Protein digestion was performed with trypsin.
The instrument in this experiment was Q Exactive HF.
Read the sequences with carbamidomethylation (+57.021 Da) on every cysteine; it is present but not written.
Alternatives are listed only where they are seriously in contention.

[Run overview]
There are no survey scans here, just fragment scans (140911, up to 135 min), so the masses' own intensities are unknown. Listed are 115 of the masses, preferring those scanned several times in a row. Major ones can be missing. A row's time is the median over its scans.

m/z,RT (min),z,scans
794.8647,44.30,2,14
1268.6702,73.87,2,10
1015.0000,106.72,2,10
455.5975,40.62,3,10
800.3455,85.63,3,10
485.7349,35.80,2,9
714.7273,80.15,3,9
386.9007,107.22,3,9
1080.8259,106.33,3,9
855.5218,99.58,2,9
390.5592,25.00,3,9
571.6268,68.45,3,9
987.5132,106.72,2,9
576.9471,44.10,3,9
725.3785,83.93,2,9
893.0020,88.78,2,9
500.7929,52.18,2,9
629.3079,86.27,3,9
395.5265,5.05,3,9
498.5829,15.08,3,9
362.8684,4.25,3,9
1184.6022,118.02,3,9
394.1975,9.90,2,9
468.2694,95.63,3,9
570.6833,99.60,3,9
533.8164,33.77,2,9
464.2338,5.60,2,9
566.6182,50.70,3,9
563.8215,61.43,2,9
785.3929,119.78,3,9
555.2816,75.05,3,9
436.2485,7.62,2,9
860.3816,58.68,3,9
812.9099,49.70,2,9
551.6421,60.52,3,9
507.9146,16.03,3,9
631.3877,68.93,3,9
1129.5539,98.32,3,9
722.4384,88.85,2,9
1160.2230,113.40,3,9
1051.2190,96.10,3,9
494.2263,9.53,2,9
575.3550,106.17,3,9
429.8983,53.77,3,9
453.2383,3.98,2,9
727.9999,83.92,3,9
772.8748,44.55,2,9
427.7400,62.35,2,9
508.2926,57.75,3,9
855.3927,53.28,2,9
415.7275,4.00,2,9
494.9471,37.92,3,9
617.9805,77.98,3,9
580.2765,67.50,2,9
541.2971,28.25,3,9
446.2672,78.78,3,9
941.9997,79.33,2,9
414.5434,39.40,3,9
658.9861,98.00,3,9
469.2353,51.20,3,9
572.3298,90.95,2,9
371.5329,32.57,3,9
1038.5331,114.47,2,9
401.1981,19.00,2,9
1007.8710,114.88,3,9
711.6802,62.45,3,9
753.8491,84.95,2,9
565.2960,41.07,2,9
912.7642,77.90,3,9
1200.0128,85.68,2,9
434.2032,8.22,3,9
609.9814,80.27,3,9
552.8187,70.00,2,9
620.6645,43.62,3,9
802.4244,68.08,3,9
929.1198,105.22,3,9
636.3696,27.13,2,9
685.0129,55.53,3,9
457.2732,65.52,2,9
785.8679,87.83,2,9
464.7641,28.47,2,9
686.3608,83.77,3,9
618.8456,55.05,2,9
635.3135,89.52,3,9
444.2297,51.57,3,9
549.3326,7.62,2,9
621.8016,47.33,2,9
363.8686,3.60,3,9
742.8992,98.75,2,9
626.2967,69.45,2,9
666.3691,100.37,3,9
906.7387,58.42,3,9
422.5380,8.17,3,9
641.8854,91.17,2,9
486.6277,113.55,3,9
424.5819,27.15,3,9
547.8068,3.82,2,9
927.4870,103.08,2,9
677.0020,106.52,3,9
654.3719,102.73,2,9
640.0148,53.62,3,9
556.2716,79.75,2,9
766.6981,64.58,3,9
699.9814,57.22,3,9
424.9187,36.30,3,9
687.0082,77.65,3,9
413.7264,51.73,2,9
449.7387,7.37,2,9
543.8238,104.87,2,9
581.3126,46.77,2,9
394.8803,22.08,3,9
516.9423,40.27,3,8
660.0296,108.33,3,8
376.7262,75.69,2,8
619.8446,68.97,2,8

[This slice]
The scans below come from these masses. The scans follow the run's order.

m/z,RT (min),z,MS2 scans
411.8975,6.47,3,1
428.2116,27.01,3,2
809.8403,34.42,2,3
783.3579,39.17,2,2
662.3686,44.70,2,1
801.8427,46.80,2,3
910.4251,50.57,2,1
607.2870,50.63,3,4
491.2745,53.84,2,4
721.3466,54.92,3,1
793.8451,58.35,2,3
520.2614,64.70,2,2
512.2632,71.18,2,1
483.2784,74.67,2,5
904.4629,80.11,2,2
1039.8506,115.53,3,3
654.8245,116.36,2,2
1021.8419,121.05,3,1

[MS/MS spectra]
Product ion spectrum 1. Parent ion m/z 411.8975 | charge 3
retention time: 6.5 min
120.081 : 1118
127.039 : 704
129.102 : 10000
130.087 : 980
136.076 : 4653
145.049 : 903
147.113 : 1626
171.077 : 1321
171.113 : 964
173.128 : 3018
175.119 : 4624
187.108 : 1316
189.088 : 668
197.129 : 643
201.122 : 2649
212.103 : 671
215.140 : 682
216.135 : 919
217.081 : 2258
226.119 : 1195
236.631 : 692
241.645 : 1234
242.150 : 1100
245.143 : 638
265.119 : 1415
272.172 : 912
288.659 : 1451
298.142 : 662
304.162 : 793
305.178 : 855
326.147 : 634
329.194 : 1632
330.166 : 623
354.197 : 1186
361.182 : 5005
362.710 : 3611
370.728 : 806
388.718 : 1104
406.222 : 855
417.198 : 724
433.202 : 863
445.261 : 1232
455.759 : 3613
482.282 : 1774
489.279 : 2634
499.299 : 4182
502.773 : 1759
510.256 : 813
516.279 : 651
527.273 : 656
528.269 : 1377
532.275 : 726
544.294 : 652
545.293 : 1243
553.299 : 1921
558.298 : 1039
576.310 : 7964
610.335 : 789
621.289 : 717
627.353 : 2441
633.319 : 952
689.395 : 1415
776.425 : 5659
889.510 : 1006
Candidate: KTDISISKGER, 0.99
Interpreted peaks:
120.081 : 1118 [?]
127.039 : 704 [?]
129.102 : 10000 [?]
130.087 : 980 [?]
136.076 : 4653 [?]
145.049 : 903 [?]
147.113 : 1626 [?]
171.077 : 1321 [?]
171.113 : 964 [?]
173.128 : 3018 [?]
175.119 : 4624 [y1]
187.108 : 1316 [?]
189.088 : 668 [?]
197.129 : 643 [?]
201.122 : 2649 [?]
212.103 : 671 [?]
215.140 : 682 [?]
216.135 : 919 [?]
217.081 : 2258 [?]
226.119 : 1195 [?]
236.631 : 692 [y4-NH3^2+]
241.645 : 1234 [?]
242.150 : 1100 [?]
245.143 : 638 [y4^2+]
265.119 : 1415 [?]
272.172 : 912 [?]
288.659 : 1451 [y5^2+]
298.142 : 662 [?]
304.162 : 793 [y2]
305.178 : 855 [?]
326.147 : 634 [?]
329.194 : 1632 [?]
330.166 : 623 [int TDI]
354.197 : 1186 [?]
361.182 : 5005 [y3]
362.710 : 3611 [?]
370.728 : 806 [?]
388.718 : 1104 [y7^2+]
406.222 : 855 [p-NH3^3+]
417.198 : 724 [int TDIS]
433.202 : 863 [?]
445.261 : 1232 [y8^2+]
455.759 : 3613 [?]
482.282 : 1774 [?]
489.279 : 2634 [y4]
499.299 : 4182 [?]
502.773 : 1759 [y9^2+]
510.256 : 813 [?]
516.279 : 651 [?]
527.273 : 656 [?]
528.269 : 1377 [b5-NH3]
532.275 : 726 [?]
544.294 : 652 [y10-H2O^2+]
545.293 : 1243 [b5]
553.299 : 1921 [y10^2+]
558.298 : 1039 [y5-H2O]
576.310 : 7964 [y5]
610.335 : 789 [?]
621.289 : 717 [?]
627.353 : 2441 [?]
633.319 : 952 [?]
689.395 : 1415 [y6]
776.425 : 5659 [y7]
889.510 : 1006 [y8]

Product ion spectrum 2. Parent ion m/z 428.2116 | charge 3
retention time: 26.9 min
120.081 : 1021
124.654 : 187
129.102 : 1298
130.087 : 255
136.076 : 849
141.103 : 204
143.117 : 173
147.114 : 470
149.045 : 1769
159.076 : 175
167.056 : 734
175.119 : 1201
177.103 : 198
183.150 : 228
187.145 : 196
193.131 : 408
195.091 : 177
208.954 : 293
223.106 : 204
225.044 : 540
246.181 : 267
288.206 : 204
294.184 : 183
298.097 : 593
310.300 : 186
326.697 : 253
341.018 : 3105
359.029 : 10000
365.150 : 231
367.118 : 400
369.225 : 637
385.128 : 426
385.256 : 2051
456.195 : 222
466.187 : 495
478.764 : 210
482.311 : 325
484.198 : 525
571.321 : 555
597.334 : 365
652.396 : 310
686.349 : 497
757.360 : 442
Candidate: CHSVIDGEPLR, 0.99
Interpreted peaks:
120.081 : 1021 [?]
124.654 : 187 [?]
129.102 : 1298 [?]
130.087 : 255 [?]
136.076 : 849 [?]
141.103 : 204 [?]
143.117 : 173 [?]
147.114 : 470 [?]
149.045 : 1769 [?]
159.076 : 175 [?]
167.056 : 734 [?]
175.119 : 1201 [y1]
177.103 : 198 [?]
183.150 : 228 [?]
187.145 : 196 [?]
193.131 : 408 [y3^2+]
195.091 : 177 [?]
208.954 : 293 [?]
223.106 : 204 [?]
225.044 : 540 [?]
246.181 : 267 [?]
288.206 : 204 [y2]
294.184 : 183 [?]
298.097 : 593 [b2]
310.300 : 186 [?]
326.697 : 253 [?]
341.018 : 3105 [?]
359.029 : 10000 [?]
365.150 : 231 [?]
367.118 : 400 [b3-H2O]
369.225 : 637 [?]
385.128 : 426 [b3]
385.256 : 2051 [y3]
456.195 : 222 [?]
466.187 : 495 [b4-H2O]
478.764 : 210 [?]
482.311 : 325 [?]
484.198 : 525 [b4]
571.321 : 555 [y5]
597.334 : 365 [?]
652.396 : 310 [?]
686.349 : 497 [y6]
757.360 : 442 [?]

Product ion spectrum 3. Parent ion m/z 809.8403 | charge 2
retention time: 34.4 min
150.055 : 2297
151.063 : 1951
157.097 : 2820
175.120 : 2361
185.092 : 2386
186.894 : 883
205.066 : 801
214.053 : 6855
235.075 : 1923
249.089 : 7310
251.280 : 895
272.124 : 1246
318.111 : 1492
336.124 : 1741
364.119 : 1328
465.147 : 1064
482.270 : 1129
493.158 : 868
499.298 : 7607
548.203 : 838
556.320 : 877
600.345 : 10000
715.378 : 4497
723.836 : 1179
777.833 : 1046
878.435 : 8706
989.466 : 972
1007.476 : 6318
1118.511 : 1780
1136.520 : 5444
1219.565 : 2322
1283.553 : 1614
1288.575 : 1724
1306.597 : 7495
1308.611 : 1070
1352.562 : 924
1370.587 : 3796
Candidate: TM(ox)SM(ox)EEYDTPNLR, 0.99
Interpreted peaks:
150.055 : 2297 [?]
151.063 : 1951 [?]
157.097 : 2820 [?]
175.120 : 2361 [y1]
185.092 : 2386 [b2-CH4SO]
186.894 : 883 [?]
205.066 : 801 [?]
214.053 : 6855 [?]
235.075 : 1923 [int M(ox)S]
249.089 : 7310 [b2]
251.280 : 895 [?]
272.124 : 1246 [b3-CH4SO]
318.111 : 1492 [b3-H2O]
336.124 : 1741 [b3]
364.119 : 1328 [int SM(ox)E]
465.147 : 1064 [b4-H2O]
482.270 : 1129 [y4-NH3]
493.158 : 868 [int SM(ox)EE]
499.298 : 7607 [y4]
548.203 : 838 [b5-CH4SO]
556.320 : 877 [?]
600.345 : 10000 [y5]
715.378 : 4497 [y6]
723.836 : 1179 [?]
777.833 : 1046 [?]
878.435 : 8706 [y7]
989.466 : 972 [y8-H2O]
1007.476 : 6318 [y8]
1118.511 : 1780 [y9-H2O]
1136.520 : 5444 [y9]
1219.565 : 2322 [y10-CH4SO]
1283.553 : 1614 [y10]
1288.575 : 1724 [?]
1306.597 : 7495 [y11-CH4SO]
1308.611 : 1070 [?]
1352.562 : 924 [?]
1370.587 : 3796 [y11]

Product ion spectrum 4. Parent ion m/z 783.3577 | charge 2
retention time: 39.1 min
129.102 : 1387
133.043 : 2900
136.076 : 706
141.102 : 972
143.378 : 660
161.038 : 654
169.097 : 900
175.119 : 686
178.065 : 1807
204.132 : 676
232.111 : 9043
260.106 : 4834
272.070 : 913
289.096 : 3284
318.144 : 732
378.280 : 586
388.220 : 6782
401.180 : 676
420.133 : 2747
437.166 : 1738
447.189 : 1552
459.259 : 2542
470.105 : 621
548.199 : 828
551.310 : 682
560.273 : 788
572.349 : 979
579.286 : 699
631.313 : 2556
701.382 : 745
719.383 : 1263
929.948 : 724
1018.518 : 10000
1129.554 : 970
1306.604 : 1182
Candidate: CVCQPGYELAPSGK, 0.99
Interpreted peaks:
129.102 : 1387 [y1-H2O]
133.043 : 2900 [a1]
136.076 : 706 [imm Y]
141.102 : 972 [int AP-CO]
143.378 : 660 [?]
161.038 : 654 [?]
169.097 : 900 [int AP]
175.119 : 686 [?]
178.065 : 1807 [?]
204.132 : 676 [y2]
232.111 : 9043 [a2]
260.106 : 4834 [b2]
272.070 : 913 [?]
289.096 : 3284 [int CQ]
318.144 : 732 [int PGY]
378.280 : 586 [?]
388.220 : 6782 [y4]
401.180 : 676 [?]
420.133 : 2747 [b3]
437.166 : 1738 [?]
447.189 : 1552 [int PGYE]
459.259 : 2542 [y5]
470.105 : 621 [?]
548.199 : 828 [b4]
551.310 : 682 [?]
560.273 : 788 [int PGYEL]
572.349 : 979 [y6]
579.286 : 699 [?]
631.313 : 2556 [?]
701.382 : 745 [y7]
719.383 : 1263 [?]
929.948 : 724 [?]
1018.518 : 10000 [y10]
1129.554 : 970 [y11-NH3]
1306.604 : 1182 [y12]

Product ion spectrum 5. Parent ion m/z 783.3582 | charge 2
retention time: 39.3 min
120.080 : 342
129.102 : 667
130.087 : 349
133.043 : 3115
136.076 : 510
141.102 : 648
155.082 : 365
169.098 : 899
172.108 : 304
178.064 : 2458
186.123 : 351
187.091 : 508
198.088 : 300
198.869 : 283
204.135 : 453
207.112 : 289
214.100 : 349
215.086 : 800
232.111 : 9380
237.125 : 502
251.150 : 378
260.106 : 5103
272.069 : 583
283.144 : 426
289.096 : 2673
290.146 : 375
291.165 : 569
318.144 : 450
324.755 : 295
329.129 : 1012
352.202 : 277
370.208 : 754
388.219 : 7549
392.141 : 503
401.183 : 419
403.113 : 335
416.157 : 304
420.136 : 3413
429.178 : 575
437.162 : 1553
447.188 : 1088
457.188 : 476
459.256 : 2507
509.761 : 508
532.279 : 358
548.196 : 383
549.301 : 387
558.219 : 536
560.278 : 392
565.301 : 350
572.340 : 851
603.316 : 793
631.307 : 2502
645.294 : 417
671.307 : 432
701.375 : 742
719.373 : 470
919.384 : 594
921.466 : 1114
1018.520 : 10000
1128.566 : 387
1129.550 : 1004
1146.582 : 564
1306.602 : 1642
Same precursor as scan 4 and at about the same time. The peaks in common include that scan's b4, y2, y4, y5, y6, y7, y10 and y12.
Candidate: CVCQPGYELAPSGK, 0.99
Interpreted peaks:
120.080 : 342 [?]
129.102 : 667 [y1-H2O]
130.087 : 349 [y1-NH3]
133.043 : 3115 [a1]
136.076 : 510 [imm Y]
141.102 : 648 [int AP-CO]
155.082 : 365 [int PG]
169.098 : 899 [int AP]
172.108 : 304 [?]
178.064 : 2458 [?]
186.123 : 351 [y2-H2O]
187.091 : 508 [?]
198.088 : 300 [?]
198.869 : 283 [?]
204.135 : 453 [y2]
207.112 : 289 [?]
214.100 : 349 [?]
215.086 : 800 [?]
232.111 : 9380 [a2]
237.125 : 502 [?]
251.150 : 378 [?]
260.106 : 5103 [b2]
272.069 : 583 [?]
283.144 : 426 [?]
289.096 : 2673 [int CQ]
290.146 : 375 [?]
291.165 : 569 [y3]
318.144 : 450 [int PGY]
324.755 : 295 [?]
329.129 : 1012 [?]
352.202 : 277 [?]
370.208 : 754 [y4-H2O]
388.219 : 7549 [y4]
392.141 : 503 [a3]
401.183 : 419 [?]
403.113 : 335 [?]
416.157 : 304 [?]
420.136 : 3413 [b3]
429.178 : 575 [?]
437.162 : 1553 [?]
447.188 : 1088 [int PGYE]
457.188 : 476 [?]
459.256 : 2507 [y5]
509.761 : 508 [y10^2+]
532.279 : 358 [?]
548.196 : 383 [b4]
549.301 : 387 [?]
558.219 : 536 [?]
560.278 : 392 [?]
565.301 : 350 [?]
572.340 : 851 [y6]
603.316 : 793 [?]
631.307 : 2502 [int PGYELA]
645.294 : 417 [y12-NH3^2+]
671.307 : 432 [?]
701.375 : 742 [y7]
719.373 : 470 [?]
919.384 : 594 [?]
921.466 : 1114 [y9]
1018.520 : 10000 [y10]
1128.566 : 387 [y11-H2O]
1129.550 : 1004 [y11-NH3]
1146.582 : 564 [y11]
1306.602 : 1642 [y12]

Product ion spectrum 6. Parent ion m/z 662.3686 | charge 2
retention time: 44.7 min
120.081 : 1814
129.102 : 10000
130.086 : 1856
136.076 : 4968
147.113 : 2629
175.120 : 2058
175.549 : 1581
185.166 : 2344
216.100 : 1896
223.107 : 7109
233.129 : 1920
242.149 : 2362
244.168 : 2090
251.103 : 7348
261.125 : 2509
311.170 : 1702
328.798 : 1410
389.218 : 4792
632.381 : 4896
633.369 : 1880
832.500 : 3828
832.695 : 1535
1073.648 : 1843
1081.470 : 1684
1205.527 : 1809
Candidate: SYLQSLPYKPK, 0.99
Interpreted peaks:
120.081 : 1814 [?]
129.102 : 10000 [y1-H2O]
130.086 : 1856 [y1-NH3]
136.076 : 4968 [imm Y]
147.113 : 2629 [y1]
175.120 : 2058 [?]
175.549 : 1581 [?]
185.166 : 2344 [?]
216.100 : 1896 [int QS]
223.107 : 7109 [a2]
233.129 : 1920 [int PY-CO]
242.149 : 2362 [?]
244.168 : 2090 [y2]
251.103 : 7348 [b2]
261.125 : 2509 [int PY]
311.170 : 1702 [?]
328.798 : 1410 [?]
389.218 : 4792 [int PYK]
632.381 : 4896 [y5]
633.369 : 1880 [?]
832.500 : 3828 [y7]
832.695 : 1535 [?]
1073.648 : 1843 [y9]
1081.470 : 1684 [?]
1205.527 : 1809 [?]

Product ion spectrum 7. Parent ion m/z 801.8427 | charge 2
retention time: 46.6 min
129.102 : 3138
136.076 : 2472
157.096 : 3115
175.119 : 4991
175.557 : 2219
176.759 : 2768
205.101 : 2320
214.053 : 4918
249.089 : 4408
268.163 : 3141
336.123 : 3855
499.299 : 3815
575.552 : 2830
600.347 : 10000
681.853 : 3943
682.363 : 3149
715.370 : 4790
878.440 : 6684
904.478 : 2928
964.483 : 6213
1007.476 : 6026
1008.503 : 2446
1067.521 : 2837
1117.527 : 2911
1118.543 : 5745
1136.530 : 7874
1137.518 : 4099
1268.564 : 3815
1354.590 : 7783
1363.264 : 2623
Against scan 3, the neutral mass is about 16.00 Da lighter. Shared peaks include that scan's b3, y1, y4, y5, y6, y7, y8 and y9. Shifted by that mass: that scan's y11 to 1354.59.
Candidate: TM(ox)SMEEYDTPNLR, 0.99
Interpreted peaks:
129.102 : 3138 [?]
136.076 : 2472 [imm Y]
157.096 : 3115 [?]
175.119 : 4991 [y1]
175.557 : 2219 [?]
176.759 : 2768 [?]
205.101 : 2320 [?]
214.053 : 4918 [?]
249.089 : 4408 [b2]
268.163 : 3141 [?]
336.123 : 3855 [b3]
499.299 : 3815 [y4]
575.552 : 2830 [?]
600.347 : 10000 [y5]
681.853 : 3943 [?]
682.363 : 3149 [?]
715.370 : 4790 [y6]
878.440 : 6684 [y7]
904.478 : 2928 [?]
964.483 : 6213 [?]
1007.476 : 6026 [y8]
1008.503 : 2446 [?]
1067.521 : 2837 [?]
1117.527 : 2911 [?]
1118.543 : 5745 [?]
1136.530 : 7874 [y9]
1137.518 : 4099 [?]
1268.564 : 3815 [?]
1354.590 : 7783 [y11]
1363.264 : 2623 [?]

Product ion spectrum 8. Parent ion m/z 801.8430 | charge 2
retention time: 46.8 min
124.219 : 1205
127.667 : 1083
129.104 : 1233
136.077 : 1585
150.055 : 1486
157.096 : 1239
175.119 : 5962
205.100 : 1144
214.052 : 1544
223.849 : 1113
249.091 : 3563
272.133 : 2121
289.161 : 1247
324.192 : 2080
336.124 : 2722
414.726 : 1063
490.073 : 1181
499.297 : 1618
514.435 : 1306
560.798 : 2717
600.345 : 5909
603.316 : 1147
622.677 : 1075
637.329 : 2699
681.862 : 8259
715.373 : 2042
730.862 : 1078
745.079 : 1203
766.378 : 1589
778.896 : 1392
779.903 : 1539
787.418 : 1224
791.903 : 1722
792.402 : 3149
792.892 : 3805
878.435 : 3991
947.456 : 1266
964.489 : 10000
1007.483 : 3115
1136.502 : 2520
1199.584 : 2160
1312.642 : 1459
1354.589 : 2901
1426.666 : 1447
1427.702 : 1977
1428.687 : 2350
The same precursor as scan 7 and at about the same time. Shared peaks include that scan's b3, y1, y4, y5, y6, y7, y8 and y11.
Candidate: TM(ox)SMEEYDTPNLR, 0.99
Interpreted peaks:
124.219 : 1205 [?]
127.667 : 1083 [?]
129.104 : 1233 [?]
136.077 : 1585 [imm Y]
150.055 : 1486 [?]
157.096 : 1239 [?]
175.119 : 5962 [y1]
205.100 : 1144 [?]
214.052 : 1544 [?]
223.849 : 1113 [?]
249.091 : 3563 [b2]
272.133 : 2121 [?]
289.161 : 1247 [?]
324.192 : 2080 [?]
336.124 : 2722 [b3]
414.726 : 1063 [?]
490.073 : 1181 [?]
499.297 : 1618 [y4]
514.435 : 1306 [?]
560.798 : 2717 [?]
600.345 : 5909 [y5]
603.316 : 1147 [?]
622.677 : 1075 [?]
637.329 : 2699 [?]
681.862 : 8259 [?]
715.373 : 2042 [y6]
730.862 : 1078 [?]
745.079 : 1203 [?]
766.378 : 1589 [?]
778.896 : 1392 [?]
779.903 : 1539 [?]
787.418 : 1224 [?]
791.903 : 1722 [?]
792.402 : 3149 [?]
792.892 : 3805 [?]
878.435 : 3991 [y7]
947.456 : 1266 [?]
964.489 : 10000 [?]
1007.483 : 3115 [y8]
1136.502 : 2520 [?]
1199.584 : 2160 [?]
1312.642 : 1459 [?]
1354.589 : 2901 [y11]
1426.666 : 1447 [?]
1427.702 : 1977 [?]
1428.687 : 2350 [?]

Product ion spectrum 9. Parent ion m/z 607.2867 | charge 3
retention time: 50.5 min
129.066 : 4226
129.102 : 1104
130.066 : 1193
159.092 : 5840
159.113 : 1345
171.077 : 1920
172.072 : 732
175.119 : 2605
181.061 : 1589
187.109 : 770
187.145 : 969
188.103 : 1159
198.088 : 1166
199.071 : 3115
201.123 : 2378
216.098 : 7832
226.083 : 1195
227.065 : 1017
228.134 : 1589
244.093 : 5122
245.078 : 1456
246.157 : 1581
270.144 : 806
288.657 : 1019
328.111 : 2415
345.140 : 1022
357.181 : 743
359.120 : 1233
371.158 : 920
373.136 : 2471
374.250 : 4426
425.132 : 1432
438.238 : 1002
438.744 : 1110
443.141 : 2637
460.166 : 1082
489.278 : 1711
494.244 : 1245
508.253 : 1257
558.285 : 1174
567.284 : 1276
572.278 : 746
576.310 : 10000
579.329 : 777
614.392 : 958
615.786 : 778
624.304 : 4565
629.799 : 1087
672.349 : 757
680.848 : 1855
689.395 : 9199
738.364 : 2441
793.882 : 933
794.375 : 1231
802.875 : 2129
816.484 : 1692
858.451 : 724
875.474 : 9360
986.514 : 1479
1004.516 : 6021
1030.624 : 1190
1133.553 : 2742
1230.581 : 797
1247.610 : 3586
Candidate: not identified

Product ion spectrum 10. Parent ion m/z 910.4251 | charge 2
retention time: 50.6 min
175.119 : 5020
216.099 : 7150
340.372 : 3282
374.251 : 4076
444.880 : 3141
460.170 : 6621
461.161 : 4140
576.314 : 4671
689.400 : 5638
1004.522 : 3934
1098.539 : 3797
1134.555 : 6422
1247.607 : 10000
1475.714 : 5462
Candidate: no peptide assigned

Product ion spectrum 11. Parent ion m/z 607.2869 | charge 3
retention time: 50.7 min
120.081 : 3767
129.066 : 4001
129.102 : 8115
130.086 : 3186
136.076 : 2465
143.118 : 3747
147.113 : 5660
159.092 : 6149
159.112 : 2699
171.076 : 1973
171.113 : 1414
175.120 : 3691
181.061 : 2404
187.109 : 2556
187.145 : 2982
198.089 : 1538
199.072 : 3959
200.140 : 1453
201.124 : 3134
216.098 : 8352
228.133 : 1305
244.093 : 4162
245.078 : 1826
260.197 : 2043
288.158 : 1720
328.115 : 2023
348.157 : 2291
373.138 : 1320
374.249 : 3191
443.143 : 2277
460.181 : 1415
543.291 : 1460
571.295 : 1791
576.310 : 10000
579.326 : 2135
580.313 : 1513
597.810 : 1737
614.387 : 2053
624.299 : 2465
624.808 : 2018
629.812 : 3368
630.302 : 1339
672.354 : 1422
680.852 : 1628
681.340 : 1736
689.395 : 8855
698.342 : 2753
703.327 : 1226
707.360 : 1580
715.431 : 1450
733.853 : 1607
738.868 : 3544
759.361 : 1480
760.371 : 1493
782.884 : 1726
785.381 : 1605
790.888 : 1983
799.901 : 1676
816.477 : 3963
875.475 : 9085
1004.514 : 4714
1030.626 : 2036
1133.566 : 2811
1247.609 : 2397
Candidate: not identified

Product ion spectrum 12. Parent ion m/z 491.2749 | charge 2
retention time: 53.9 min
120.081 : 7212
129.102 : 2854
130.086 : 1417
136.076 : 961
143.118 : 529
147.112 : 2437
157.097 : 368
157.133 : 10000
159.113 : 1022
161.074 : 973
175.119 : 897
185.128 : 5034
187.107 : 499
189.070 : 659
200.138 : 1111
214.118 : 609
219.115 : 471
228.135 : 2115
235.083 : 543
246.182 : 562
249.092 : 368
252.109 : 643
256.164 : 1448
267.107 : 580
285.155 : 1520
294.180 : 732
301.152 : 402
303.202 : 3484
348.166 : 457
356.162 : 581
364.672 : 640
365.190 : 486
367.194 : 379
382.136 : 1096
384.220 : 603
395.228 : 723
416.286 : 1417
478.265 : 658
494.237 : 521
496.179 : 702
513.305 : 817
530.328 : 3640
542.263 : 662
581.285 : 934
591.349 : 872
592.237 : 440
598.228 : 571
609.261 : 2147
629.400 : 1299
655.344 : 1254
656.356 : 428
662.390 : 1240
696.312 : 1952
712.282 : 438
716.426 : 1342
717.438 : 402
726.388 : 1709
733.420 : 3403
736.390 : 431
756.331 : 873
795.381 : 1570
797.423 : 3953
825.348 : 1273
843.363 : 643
Candidate: ALAAIM(ox)TFK, 0.99
Interpreted peaks:
120.081 : 7212 [imm F]
129.102 : 2854 [y1-H2O]
130.086 : 1417 [y1-NH3]
136.076 : 961 [?]
143.118 : 529 [?]
147.112 : 2437 [y1]
157.097 : 368 [?]
157.133 : 10000 [a2]
159.113 : 1022 [?]
161.074 : 973 [?]
175.119 : 897 [?]
185.128 : 5034 [b2]
187.107 : 499 [?]
189.070 : 659 [?]
200.138 : 1111 [?]
214.118 : 609 [?]
219.115 : 471 [?]
228.135 : 2115 [?]
235.083 : 543 [?]
246.182 : 562 [?]
249.092 : 368 [int M(ox)T]
252.109 : 643 [?]
256.164 : 1448 [b3]
267.107 : 580 [?]
285.155 : 1520 [?]
294.180 : 732 [y2]
301.152 : 402 [?]
303.202 : 3484 [?]
348.166 : 457 [?]
356.162 : 581 [?]
364.672 : 640 [?]
365.190 : 486 [?]
367.194 : 379 [?]
382.136 : 1096 [?]
384.220 : 603 [?]
395.228 : 723 [y3]
416.286 : 1417 [?]
478.265 : 658 [y4-CH4SO]
494.237 : 521 [?]
496.179 : 702 [?]
513.305 : 817 [?]
530.328 : 3640 [?]
542.263 : 662 [y4]
581.285 : 934 [?]
591.349 : 872 [y5-CH4SO]
592.237 : 440 [?]
598.228 : 571 [?]
609.261 : 2147 [?]
629.400 : 1299 [?]
655.344 : 1254 [y5]
656.356 : 428 [?]
662.390 : 1240 [y6-CH4SO]
696.312 : 1952 [?]
712.282 : 438 [?]
716.426 : 1342 [?]
717.438 : 402 [?]
726.388 : 1709 [y6]
733.420 : 3403 [y7-CH4SO]
736.390 : 431 [?]
756.331 : 873 [?]
795.381 : 1570 [?]
797.423 : 3953 [y7]
825.348 : 1273 [?]
843.363 : 643 [?]

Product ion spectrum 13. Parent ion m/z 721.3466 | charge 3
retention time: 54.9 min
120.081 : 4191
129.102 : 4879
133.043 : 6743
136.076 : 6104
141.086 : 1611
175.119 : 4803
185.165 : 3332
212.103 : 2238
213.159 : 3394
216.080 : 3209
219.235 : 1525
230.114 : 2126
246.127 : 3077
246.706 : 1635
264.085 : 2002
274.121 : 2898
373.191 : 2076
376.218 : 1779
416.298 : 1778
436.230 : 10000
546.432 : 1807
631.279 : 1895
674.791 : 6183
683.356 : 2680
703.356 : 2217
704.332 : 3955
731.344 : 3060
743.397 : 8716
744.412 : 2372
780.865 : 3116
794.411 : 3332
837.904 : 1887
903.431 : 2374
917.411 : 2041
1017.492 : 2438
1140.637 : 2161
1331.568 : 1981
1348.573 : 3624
Candidate: QTVCIVLSDENCPDDKIR, 0.99
Interpreted peaks:
120.081 : 4191 [?]
129.102 : 4879 [?]
133.043 : 6743 [imm C(cam)]
136.076 : 6104 [?]
141.086 : 1611 [?]
175.119 : 4803 [y1]
185.165 : 3332 [?]
212.103 : 2238 [b2-H2O]
213.159 : 3394 [?]
216.080 : 3209 [?]
219.235 : 1525 [?]
230.114 : 2126 [b2]
246.127 : 3077 [?]
246.706 : 1635 [?]
264.085 : 2002 [?]
274.121 : 2898 [?]
373.191 : 2076 [int VCI]
376.218 : 1779 [?]
416.298 : 1778 [y3]
436.230 : 10000 [?]
546.432 : 1807 [?]
631.279 : 1895 [y10^2+]
674.791 : 6183 [y11^2+]
683.356 : 2680 [b6-H2O]
703.356 : 2217 [?]
704.332 : 3955 [?]
731.344 : 3060 [y12^2+]
743.397 : 8716 [y6]
744.412 : 2372 [?]
780.865 : 3116 [y13^2+]
794.411 : 3332 [?]
837.904 : 1887 [?]
903.431 : 2374 [y7]
917.411 : 2041 [y15^2+]
1017.492 : 2438 [y8]
1140.637 : 2161 [?]
1331.568 : 1981 [y11-NH3]
1348.573 : 3624 [y11]

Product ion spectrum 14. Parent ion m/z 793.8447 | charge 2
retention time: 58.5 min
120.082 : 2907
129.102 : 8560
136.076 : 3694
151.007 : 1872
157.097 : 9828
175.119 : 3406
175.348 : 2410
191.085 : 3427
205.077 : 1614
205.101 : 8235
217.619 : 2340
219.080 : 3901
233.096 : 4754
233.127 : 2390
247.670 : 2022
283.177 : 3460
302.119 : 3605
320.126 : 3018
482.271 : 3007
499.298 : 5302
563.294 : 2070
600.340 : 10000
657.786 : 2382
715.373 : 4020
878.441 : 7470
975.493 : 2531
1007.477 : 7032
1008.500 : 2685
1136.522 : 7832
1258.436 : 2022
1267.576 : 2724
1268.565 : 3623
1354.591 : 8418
Against scan 7, the neutral mass is about 16.00 Da lighter. The peaks in common include that scan's y1, y4, y5, y6, y7, y8, y9 and y11. Moved by the same mass: scan 7's b2 to 233.10, b3 to 320.13.
Candidate: TMSMEEYDTPNLR, 0.99
Interpreted peaks:
120.082 : 2907 [?]
129.102 : 8560 [?]
136.076 : 3694 [imm Y]
151.007 : 1872 [?]
157.097 : 9828 [?]
175.119 : 3406 [y1]
175.348 : 2410 [?]
191.085 : 3427 [int MS-CO]
205.077 : 1614 [?]
205.101 : 8235 [a2]
217.619 : 2340 [?]
219.080 : 3901 [int MS]
233.096 : 4754 [b2]
233.127 : 2390 [?]
247.670 : 2022 [?]
283.177 : 3460 [?]
302.119 : 3605 [b3-H2O]
320.126 : 3018 [b3]
482.271 : 3007 [y4-NH3]
499.298 : 5302 [y4]
563.294 : 2070 [?]
600.340 : 10000 [y5]
657.786 : 2382 [?]
715.373 : 4020 [y6]
878.441 : 7470 [y7]
975.493 : 2531 [?]
1007.477 : 7032 [y8]
1008.500 : 2685 [?]
1136.522 : 7832 [y9]
1258.436 : 2022 [?]
1267.576 : 2724 [?]
1268.565 : 3623 [?]
1354.591 : 8418 [y11]

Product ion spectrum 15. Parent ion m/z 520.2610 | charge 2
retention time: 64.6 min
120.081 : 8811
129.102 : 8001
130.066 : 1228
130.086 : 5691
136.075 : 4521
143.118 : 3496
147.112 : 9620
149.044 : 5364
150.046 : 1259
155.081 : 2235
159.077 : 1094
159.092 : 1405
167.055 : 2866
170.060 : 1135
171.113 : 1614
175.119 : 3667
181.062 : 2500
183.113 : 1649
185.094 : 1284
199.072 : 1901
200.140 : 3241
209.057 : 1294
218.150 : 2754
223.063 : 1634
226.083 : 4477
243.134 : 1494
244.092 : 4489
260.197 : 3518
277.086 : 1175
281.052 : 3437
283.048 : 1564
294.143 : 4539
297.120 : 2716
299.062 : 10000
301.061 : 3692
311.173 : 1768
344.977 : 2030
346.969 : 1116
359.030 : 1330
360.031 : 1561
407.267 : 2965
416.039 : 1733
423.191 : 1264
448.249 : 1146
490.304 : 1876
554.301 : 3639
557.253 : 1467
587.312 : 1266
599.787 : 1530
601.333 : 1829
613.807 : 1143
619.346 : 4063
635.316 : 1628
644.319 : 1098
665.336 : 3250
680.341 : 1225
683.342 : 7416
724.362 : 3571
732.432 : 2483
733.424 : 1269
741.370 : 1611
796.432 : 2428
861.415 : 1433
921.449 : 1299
Candidate: ENIEM(ox)FLK, 0.99
Interpreted peaks:
120.081 : 8811 [imm F]
129.102 : 8001 [y1-H2O]
130.066 : 1228 [?]
130.086 : 5691 [y1-NH3]
136.075 : 4521 [?]
143.118 : 3496 [?]
147.112 : 9620 [y1]
149.044 : 5364 [?]
150.046 : 1259 [?]
155.081 : 2235 [?]
159.077 : 1094 [?]
159.092 : 1405 [?]
167.055 : 2866 [?]
170.060 : 1135 [?]
171.113 : 1614 [?]
175.119 : 3667 [?]
181.062 : 2500 [?]
183.113 : 1649 [?]
185.094 : 1284 [?]
199.072 : 1901 [?]
200.140 : 3241 [?]
209.057 : 1294 [?]
218.150 : 2754 [?]
223.063 : 1634 [?]
226.083 : 4477 [b2-H2O]
243.134 : 1494 [?]
244.092 : 4489 [b2]
260.197 : 3518 [y2]
277.086 : 1175 [?]
281.052 : 3437 [?]
283.048 : 1564 [?]
294.143 : 4539 [?]
297.120 : 2716 [?]
299.062 : 10000 [?]
301.061 : 3692 [?]
311.173 : 1768 [?]
344.977 : 2030 [?]
346.969 : 1116 [?]
359.030 : 1330 [?]
360.031 : 1561 [?]
407.267 : 2965 [y3]
416.039 : 1733 [?]
423.191 : 1264 [?]
448.249 : 1146 [?]
490.304 : 1876 [y4-CH4SO]
554.301 : 3639 [y4]
557.253 : 1467 [?]
587.312 : 1266 [?]
599.787 : 1530 [?]
601.333 : 1829 [?]
613.807 : 1143 [?]
619.346 : 4063 [y5-CH4SO]
635.316 : 1628 [?]
644.319 : 1098 [?]
665.336 : 3250 [y5-H2O]
680.341 : 1225 [?]
683.342 : 7416 [y5]
724.362 : 3571 [?]
732.432 : 2483 [y6-CH4SO]
733.424 : 1269 [?]
741.370 : 1611 [?]
796.432 : 2428 [y6]
861.415 : 1433 [?]
921.449 : 1299 [?]

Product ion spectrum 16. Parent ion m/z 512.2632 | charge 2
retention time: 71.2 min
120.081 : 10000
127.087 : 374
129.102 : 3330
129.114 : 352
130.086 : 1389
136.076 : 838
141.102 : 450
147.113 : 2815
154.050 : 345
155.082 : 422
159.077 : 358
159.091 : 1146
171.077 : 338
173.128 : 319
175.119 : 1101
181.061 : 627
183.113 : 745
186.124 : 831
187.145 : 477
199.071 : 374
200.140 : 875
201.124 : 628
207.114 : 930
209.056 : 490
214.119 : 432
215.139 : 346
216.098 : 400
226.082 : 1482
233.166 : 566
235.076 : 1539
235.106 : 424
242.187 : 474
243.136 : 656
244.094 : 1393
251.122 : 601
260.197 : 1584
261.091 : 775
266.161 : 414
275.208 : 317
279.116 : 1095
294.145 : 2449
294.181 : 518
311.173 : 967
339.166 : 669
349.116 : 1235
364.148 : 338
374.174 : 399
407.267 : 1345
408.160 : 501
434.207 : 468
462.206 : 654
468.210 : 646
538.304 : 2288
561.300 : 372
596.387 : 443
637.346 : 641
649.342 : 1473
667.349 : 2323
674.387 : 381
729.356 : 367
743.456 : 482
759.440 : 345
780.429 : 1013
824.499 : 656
Relative to scan 15, this peptide measures about 16.00 Da lighter. Shared peaks include that scan's b2, y1, y2 and y3. Moved by the same mass: scan 15's y4 to 538.30, y5 to 667.35, y6 to 780.43.
Candidate: ENIEMFLK, 0.99
Interpreted peaks:
120.081 : 10000 [imm F]
127.087 : 374 [?]
129.102 : 3330 [y1-H2O]
129.114 : 352 [?]
130.086 : 1389 [y1-NH3]
136.076 : 838 [?]
141.102 : 450 [?]
147.113 : 2815 [y1]
154.050 : 345 [?]
155.082 : 422 [?]
159.077 : 358 [?]
159.091 : 1146 [?]
171.077 : 338 [?]
173.128 : 319 [?]
175.119 : 1101 [?]
181.061 : 627 [?]
183.113 : 745 [?]
186.124 : 831 [?]
187.145 : 477 [?]
199.071 : 374 [?]
200.140 : 875 [?]
201.124 : 628 [?]
207.114 : 930 [?]
209.056 : 490 [?]
214.119 : 432 [?]
215.139 : 346 [int IE-CO]
216.098 : 400 [a2]
226.082 : 1482 [b2-H2O]
233.166 : 566 [?]
235.076 : 1539 [?]
235.106 : 424 [?]
242.187 : 474 [y2-H2O]
243.136 : 656 [int IE]
244.094 : 1393 [b2]
251.122 : 601 [int MF-CO]
260.197 : 1584 [y2]
261.091 : 775 [int EM]
266.161 : 414 [?]
275.208 : 317 [?]
279.116 : 1095 [int MF]
294.145 : 2449 [?]
294.181 : 518 [?]
311.173 : 967 [?]
339.166 : 669 [b3-H2O]
349.116 : 1235 [?]
364.148 : 338 [?]
374.174 : 399 [int IEM]
407.267 : 1345 [y3]
408.160 : 501 [int EMF]
434.207 : 468 [?]
462.206 : 654 [?]
468.210 : 646 [b4-H2O]
538.304 : 2288 [y4]
561.300 : 372 [?]
596.387 : 443 [?]
637.346 : 641 [?]
649.342 : 1473 [y5-H2O]
667.349 : 2323 [y5]
674.387 : 381 [?]
729.356 : 367 [?]
743.456 : 482 [?]
759.440 : 345 [?]
780.429 : 1013 [y6]
824.499 : 656 [?]

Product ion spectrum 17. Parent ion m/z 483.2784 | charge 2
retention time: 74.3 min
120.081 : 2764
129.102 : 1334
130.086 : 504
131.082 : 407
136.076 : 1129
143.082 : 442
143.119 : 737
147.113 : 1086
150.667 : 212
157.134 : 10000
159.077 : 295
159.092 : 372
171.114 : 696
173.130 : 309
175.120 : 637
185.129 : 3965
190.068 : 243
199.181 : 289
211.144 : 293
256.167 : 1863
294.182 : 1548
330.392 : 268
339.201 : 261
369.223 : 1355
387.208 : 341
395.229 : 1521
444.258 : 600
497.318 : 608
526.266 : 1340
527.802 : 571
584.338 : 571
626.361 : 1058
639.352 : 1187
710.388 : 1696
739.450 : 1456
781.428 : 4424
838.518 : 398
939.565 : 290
Against scan 12, the neutral mass is about 15.99 Da lighter. Shared peaks include scan 12's b2, b3, y1, y2 and y3. Moved by the same mass: scan 12's y4 to 526.27, y5 to 639.35, y6 to 710.39, y7 to 781.43.
Candidate: ALAAIMTFK, 0.99
Interpreted peaks:
120.081 : 2764 [imm F]
129.102 : 1334 [y1-H2O]
130.086 : 504 [y1-NH3]
131.082 : 407 [?]
136.076 : 1129 [?]
143.082 : 442 [int AA]
143.119 : 737 [?]
147.113 : 1086 [y1]
150.667 : 212 [?]
157.134 : 10000 [a2]
159.077 : 295 [?]
159.092 : 372 [?]
171.114 : 696 [?]
173.130 : 309 [?]
175.120 : 637 [?]
185.129 : 3965 [b2]
190.068 : 243 [?]
199.181 : 289 [?]
211.144 : 293 [?]
256.167 : 1863 [b3]
294.182 : 1548 [y2]
330.392 : 268 [?]
339.201 : 261 [?]
369.223 : 1355 [?]
387.208 : 341 [int AAIM]
395.229 : 1521 [y3]
444.258 : 600 [?]
497.318 : 608 [?]
526.266 : 1340 [y4]
527.802 : 571 [?]
584.338 : 571 [?]
626.361 : 1058 [?]
639.352 : 1187 [y5]
710.388 : 1696 [y6]
739.450 : 1456 [?]
781.428 : 4424 [y7]
838.518 : 398 [?]
939.565 : 290 [?]

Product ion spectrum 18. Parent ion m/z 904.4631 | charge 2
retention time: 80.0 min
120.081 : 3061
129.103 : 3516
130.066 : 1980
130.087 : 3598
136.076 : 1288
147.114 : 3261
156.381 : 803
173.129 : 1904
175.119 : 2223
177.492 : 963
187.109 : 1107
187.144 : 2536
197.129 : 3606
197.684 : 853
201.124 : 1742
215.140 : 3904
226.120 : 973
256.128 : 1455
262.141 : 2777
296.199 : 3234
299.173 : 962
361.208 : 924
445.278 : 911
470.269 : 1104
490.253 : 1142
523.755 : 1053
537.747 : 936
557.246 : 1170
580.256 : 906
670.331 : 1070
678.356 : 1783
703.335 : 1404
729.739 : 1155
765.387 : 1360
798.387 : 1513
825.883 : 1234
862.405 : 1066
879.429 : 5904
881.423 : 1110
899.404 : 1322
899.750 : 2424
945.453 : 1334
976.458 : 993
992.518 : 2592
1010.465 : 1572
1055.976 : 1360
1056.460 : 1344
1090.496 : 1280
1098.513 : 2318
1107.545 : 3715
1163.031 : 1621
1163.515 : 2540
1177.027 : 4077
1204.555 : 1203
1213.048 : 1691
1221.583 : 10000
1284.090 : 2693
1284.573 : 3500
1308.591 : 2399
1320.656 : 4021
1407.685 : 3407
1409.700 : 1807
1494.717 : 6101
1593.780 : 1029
Candidate: ITVSSVNDINSFNLER, 0.99
Interpreted peaks:
120.081 : 3061 [imm F]
129.103 : 3516 [?]
130.066 : 1980 [?]
130.087 : 3598 [?]
136.076 : 1288 [?]
147.114 : 3261 [?]
156.381 : 803 [?]
173.129 : 1904 [int TV-CO]
175.119 : 2223 [y1]
177.492 : 963 [?]
187.109 : 1107 [int VS]
187.144 : 2536 [a2]
197.129 : 3606 [b2-H2O]
197.684 : 853 [?]
201.124 : 1742 [int TV]
215.140 : 3904 [b2]
226.120 : 973 [?]
256.128 : 1455 [?]
262.141 : 2777 [?]
296.199 : 3234 [b3-H2O]
299.173 : 962 [?]
361.208 : 924 [?]
445.278 : 911 [?]
470.269 : 1104 [?]
490.253 : 1142 [?]
523.755 : 1053 [?]
537.747 : 936 [?]
557.246 : 1170 [?]
580.256 : 906 [?]
670.331 : 1070 [?]
678.356 : 1783 [y5]
703.335 : 1404 [?]
729.739 : 1155 [?]
765.387 : 1360 [y6]
798.387 : 1513 [?]
825.883 : 1234 [?]
862.405 : 1066 [y7-NH3]
879.429 : 5904 [y7]
881.423 : 1110 [?]
899.404 : 1322 [?]
899.750 : 2424 [?]
945.453 : 1334 [?]
976.458 : 993 [?]
992.518 : 2592 [y8]
1010.465 : 1572 [?]
1055.976 : 1360 [?]
1056.460 : 1344 [?]
1090.496 : 1280 [?]
1098.513 : 2318 [?]
1107.545 : 3715 [y9]
1163.031 : 1621 [?]
1163.515 : 2540 [?]
1177.027 : 4077 [?]
1204.555 : 1203 [y10-NH3]
1213.048 : 1691 [?]
1221.583 : 10000 [y10]
1284.090 : 2693 [?]
1284.573 : 3500 [?]
1308.591 : 2399 [?]
1320.656 : 4021 [y11]
1407.685 : 3407 [y12]
1409.700 : 1807 [?]
1494.717 : 6101 [y13]
1593.780 : 1029 [y14]

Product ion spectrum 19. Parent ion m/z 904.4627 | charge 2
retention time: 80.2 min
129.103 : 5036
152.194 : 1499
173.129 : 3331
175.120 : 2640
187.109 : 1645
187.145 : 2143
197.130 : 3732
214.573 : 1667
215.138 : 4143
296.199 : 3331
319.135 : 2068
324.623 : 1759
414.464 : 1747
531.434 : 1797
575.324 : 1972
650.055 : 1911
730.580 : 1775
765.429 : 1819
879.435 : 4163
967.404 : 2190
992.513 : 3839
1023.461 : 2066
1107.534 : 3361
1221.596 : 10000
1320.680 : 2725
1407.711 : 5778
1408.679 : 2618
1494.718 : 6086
The same precursor as scan 18 and at about the same time. Recurring here: that scan's y1, y7, y8, y9, y10, y11, y12 and y13.
Candidate: ITVSSVNDINSFNLER, 0.99
Interpreted peaks:
129.103 : 5036 [?]
152.194 : 1499 [?]
173.129 : 3331 [?]
175.120 : 2640 [y1]
187.109 : 1645 [int VS]
187.145 : 2143 [a2]
197.130 : 3732 [b2-H2O]
214.573 : 1667 [?]
215.138 : 4143 [b2]
296.199 : 3331 [b3-H2O]
319.135 : 2068 [?]
324.623 : 1759 [?]
414.464 : 1747 [?]
531.434 : 1797 [?]
575.324 : 1972 [?]
650.055 : 1911 [?]
730.580 : 1775 [?]
765.429 : 1819 [?]
879.435 : 4163 [y7]
967.404 : 2190 [?]
992.513 : 3839 [y8]
1023.461 : 2066 [?]
1107.534 : 3361 [y9]
1221.596 : 10000 [y10]
1320.680 : 2725 [y11]
1407.711 : 5778 [y12]
1408.679 : 2618 [?]
1494.718 : 6086 [y13]

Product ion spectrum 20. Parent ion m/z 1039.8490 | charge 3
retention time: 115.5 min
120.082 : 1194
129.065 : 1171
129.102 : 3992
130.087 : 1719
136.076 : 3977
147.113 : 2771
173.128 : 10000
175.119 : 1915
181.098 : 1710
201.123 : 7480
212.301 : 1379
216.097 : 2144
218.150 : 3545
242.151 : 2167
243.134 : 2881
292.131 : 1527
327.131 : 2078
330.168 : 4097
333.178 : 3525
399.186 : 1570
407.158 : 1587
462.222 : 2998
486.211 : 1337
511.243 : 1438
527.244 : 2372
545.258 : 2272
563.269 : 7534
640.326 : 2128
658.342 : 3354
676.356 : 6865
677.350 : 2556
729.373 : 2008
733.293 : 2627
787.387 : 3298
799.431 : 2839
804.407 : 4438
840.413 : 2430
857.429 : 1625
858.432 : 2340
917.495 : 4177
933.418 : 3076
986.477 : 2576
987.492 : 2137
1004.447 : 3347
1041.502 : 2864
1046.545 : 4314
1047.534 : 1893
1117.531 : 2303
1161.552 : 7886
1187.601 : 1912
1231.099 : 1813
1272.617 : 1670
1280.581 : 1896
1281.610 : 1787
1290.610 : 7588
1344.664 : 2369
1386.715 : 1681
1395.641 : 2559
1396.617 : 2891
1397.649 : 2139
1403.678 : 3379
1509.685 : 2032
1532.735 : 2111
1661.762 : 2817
Candidate: SLESQLAEQKTQIEELEDELQLTEDAK, 0.99
Interpreted peaks:
120.082 : 1194 [?]
129.065 : 1171 [?]
129.102 : 3992 [y1-H2O]
130.087 : 1719 [y1-NH3]
136.076 : 3977 [?]
147.113 : 2771 [y1]
173.128 : 10000 [a2]
175.119 : 1915 [?]
181.098 : 1710 [?]
201.123 : 7480 [b2]
212.301 : 1379 [?]
216.097 : 2144 [int SQ]
218.150 : 3545 [y2]
242.151 : 2167 [int QL]
243.134 : 2881 [int LE]
292.131 : 1527 [?]
327.131 : 2078 [?]
330.168 : 4097 [b3]
333.178 : 3525 [y3]
399.186 : 1570 [b4-H2O]
407.158 : 1587 [?]
462.222 : 2998 [y4]
486.211 : 1337 [?]
511.243 : 1438 [?]
527.244 : 2372 [b5-H2O]
545.258 : 2272 [b5]
563.269 : 7534 [y5]
640.326 : 2128 [b6-H2O]
658.342 : 3354 [b6]
676.356 : 6865 [y6]
677.350 : 2556 [?]
729.373 : 2008 [b7]
733.293 : 2627 [?]
787.387 : 3298 [y7-NH3]
799.431 : 2839 [?]
804.407 : 4438 [y7]
840.413 : 2430 [b8-H2O]
857.429 : 1625 [?]
858.432 : 2340 [b8]
917.495 : 4177 [y8]
933.418 : 3076 [?]
986.477 : 2576 [b9]
987.492 : 2137 [?]
1004.447 : 3347 [?]
1041.502 : 2864 [?]
1046.545 : 4314 [y9]
1047.534 : 1893 [?]
1117.531 : 2303 [?]
1161.552 : 7886 [y10]
1187.601 : 1912 [?]
1231.099 : 1813 [?]
1272.617 : 1670 [y11-H2O]
1280.581 : 1896 [?]
1281.610 : 1787 [?]
1290.610 : 7588 [y11]
1344.664 : 2369 [?]
1386.715 : 1681 [?]
1395.641 : 2559 [?]
1396.617 : 2891 [?]
1397.649 : 2139 [?]
1403.678 : 3379 [y12]
1509.685 : 2032 [?]
1532.735 : 2111 [y13]
1661.762 : 2817 [y14]

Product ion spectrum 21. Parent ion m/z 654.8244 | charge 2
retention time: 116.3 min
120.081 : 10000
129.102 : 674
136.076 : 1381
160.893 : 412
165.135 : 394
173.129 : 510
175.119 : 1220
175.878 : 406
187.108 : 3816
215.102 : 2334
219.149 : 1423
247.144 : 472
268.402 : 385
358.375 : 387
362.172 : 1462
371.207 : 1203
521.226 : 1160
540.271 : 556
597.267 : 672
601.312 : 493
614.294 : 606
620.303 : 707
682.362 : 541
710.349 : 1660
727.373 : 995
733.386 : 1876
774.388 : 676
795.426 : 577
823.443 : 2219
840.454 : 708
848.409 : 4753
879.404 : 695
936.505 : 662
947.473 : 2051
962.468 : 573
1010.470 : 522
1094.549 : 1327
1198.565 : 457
Candidate: DVFVDVLCWR, 0.99
Interpreted peaks:
120.081 : 10000 [imm F]
129.102 : 674 [?]
136.076 : 1381 [?]
160.893 : 412 [?]
165.135 : 394 [?]
173.129 : 510 [?]
175.119 : 1220 [y1]
175.878 : 406 [?]
187.108 : 3816 [a2]
215.102 : 2334 [b2]
219.149 : 1423 [int VF-CO]
247.144 : 472 [int VF]
268.402 : 385 [?]
358.375 : 387 [?]
362.172 : 1462 [b3]
371.207 : 1203 [?]
521.226 : 1160 [y3]
540.271 : 556 [?]
597.267 : 672 [?]
601.312 : 493 [?]
614.294 : 606 [?]
620.303 : 707 [?]
682.362 : 541 [?]
710.349 : 1660 [?]
727.373 : 995 [?]
733.386 : 1876 [y5]
774.388 : 676 [?]
795.426 : 577 [?]
823.443 : 2219 [?]
840.454 : 708 [?]
848.409 : 4753 [y6]
879.404 : 695 [?]
936.505 : 662 [?]
947.473 : 2051 [y7]
962.468 : 573 [?]
1010.470 : 522 [?]
1094.549 : 1327 [y8]
1198.565 : 457 [?]

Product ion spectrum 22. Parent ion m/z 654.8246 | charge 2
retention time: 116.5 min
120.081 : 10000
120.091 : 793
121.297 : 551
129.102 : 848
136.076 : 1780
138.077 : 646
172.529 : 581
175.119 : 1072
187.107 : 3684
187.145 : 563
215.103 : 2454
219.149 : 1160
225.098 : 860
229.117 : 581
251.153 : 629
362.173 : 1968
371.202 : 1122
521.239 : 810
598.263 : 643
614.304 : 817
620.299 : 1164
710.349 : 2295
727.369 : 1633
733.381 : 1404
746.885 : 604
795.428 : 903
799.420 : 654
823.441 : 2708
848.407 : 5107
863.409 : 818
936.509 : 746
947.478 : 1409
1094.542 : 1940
The same precursor as scan 21 and at about the same time. Recurring here: that scan's b2, b3, y1, y5, y6, y7 and y8.
Candidate: DVFVDVLCWR, 0.98
Interpreted peaks:
120.081 : 10000 [imm F]
120.091 : 793 [?]
121.297 : 551 [?]
129.102 : 848 [?]
136.076 : 1780 [?]
138.077 : 646 [?]
172.529 : 581 [?]
175.119 : 1072 [y1]
187.107 : 3684 [a2]
187.145 : 563 [?]
215.103 : 2454 [b2]
219.149 : 1160 [?]
225.098 : 860 [?]
229.117 : 581 [?]
251.153 : 629 [?]
362.173 : 1968 [b3]
371.202 : 1122 [?]
521.239 : 810 [?]
598.263 : 643 [?]
614.304 : 817 [?]
620.299 : 1164 [?]
710.349 : 2295 [?]
727.369 : 1633 [?]
733.381 : 1404 [y5]
746.885 : 604 [?]
795.428 : 903 [?]
799.420 : 654 [?]
823.441 : 2708 [?]
848.407 : 5107 [y6]
863.409 : 818 [?]
936.509 : 746 [?]
947.478 : 1409 [y7]
1094.542 : 1940 [y8]

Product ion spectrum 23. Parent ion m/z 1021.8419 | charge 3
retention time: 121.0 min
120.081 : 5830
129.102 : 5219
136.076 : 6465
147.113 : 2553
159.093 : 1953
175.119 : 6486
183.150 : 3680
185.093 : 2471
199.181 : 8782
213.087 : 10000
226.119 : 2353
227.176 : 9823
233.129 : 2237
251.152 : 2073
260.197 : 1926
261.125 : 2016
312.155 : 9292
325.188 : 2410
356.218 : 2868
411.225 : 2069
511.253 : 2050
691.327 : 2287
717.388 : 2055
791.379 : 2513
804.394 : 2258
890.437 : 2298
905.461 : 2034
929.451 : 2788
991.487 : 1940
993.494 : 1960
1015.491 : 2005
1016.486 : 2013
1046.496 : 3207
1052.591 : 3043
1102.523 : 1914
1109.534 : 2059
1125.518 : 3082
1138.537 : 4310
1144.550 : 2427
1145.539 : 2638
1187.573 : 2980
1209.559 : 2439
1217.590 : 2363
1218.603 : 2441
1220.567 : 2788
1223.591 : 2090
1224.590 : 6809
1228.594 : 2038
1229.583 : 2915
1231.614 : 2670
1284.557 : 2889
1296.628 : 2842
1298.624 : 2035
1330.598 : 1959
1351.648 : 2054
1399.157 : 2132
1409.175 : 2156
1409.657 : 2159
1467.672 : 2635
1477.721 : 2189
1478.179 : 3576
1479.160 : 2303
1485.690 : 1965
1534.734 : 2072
Candidate: LLEMNLVSAPQVADAILGNQM(ox)FTHYDR via the M+1 peak, 0.85
Interpreted peaks:
120.081 : 5830 [imm F]
129.102 : 5219 [?]
136.076 : 6465 [imm Y]
147.113 : 2553 [?]
159.093 : 1953 [?]
175.119 : 6486 [y1]
183.150 : 3680 [?]
185.093 : 2471 [?]
199.181 : 8782 [a2]
213.087 : 10000 [?]
226.119 : 2353 [?]
227.176 : 9823 [b2]
233.129 : 2237 [?]
251.152 : 2073 [?]
260.197 : 1926 [?]
261.125 : 2016 [?]
312.155 : 9292 [?]
325.188 : 2410 [int PQV]
356.218 : 2868 [b3]
411.225 : 2069 [?]
511.253 : 2050 [int PQVAD]
691.327 : 2287 [y5]
717.388 : 2055 [?]
791.379 : 2513 [y13^2+]
804.394 : 2258 [?]
890.437 : 2298 [?]
905.461 : 2034 [?]
929.451 : 2788 [?]
991.487 : 1940 [?]
993.494 : 1960 [?]
1015.491 : 2005 [p-H2O^3+]
1016.486 : 2013 [?]
1046.496 : 3207 [y18^2+]
1052.591 : 3043 [?]
1102.523 : 1914 [?]
1109.534 : 2059 [?]
1125.518 : 3082 [?]
1138.537 : 4310 [?]
1144.550 : 2427 [?]
1145.539 : 2638 [?]
1187.573 : 2980 [?]
1209.559 : 2439 [?]
1217.590 : 2363 [?]
1218.603 : 2441 [?]
1220.567 : 2788 [?]
1223.591 : 2090 [?]
1224.590 : 6809 [?]
1228.594 : 2038 [?]
1229.583 : 2915 [?]
1231.614 : 2670 [y22^2+]
1284.557 : 2889 [y10]
1296.628 : 2842 [?]
1298.624 : 2035 [?]
1330.598 : 1959 [?]
1351.648 : 2054 [?]
1399.157 : 2132 [?]
1409.175 : 2156 [?]
1409.657 : 2159 [y25-H2O^2+]
1467.672 : 2635 [?]
1477.721 : 2189 [?]
1478.179 : 3576 [?]
1479.160 : 2303 [?]
1485.690 : 1965 [?]
1534.734 : 2072 [?]

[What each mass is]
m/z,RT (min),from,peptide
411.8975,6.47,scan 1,KTDISISKGER
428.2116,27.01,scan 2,CHSVIDGEPLR
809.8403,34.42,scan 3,TM(ox)SM(ox)EEYDTPNLR
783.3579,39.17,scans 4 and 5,CVCQPGYELAPSGK
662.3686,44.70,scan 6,SYLQSLPYKPK
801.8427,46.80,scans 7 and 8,TM(ox)SMEEYDTPNLR
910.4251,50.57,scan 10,unknown
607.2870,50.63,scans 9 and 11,unknown
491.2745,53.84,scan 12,ALAAIM(ox)TFK
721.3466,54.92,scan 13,QTVCIVLSDENCPDDKIR
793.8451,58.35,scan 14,TMSMEEYDTPNLR
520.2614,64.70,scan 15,ENIEM(ox)FLK
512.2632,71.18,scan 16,ENIEMFLK
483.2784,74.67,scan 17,ALAAIMTFK
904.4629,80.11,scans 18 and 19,ITVSSVNDINSFNLER
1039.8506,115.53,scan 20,SLESQLAEQKTQIEELEDELQLTEDAK
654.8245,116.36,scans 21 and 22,DVFVDVLCWR
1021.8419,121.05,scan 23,LLEMNLVSAPQVADAILGNQM(ox)FTHYDR via the M+1 peak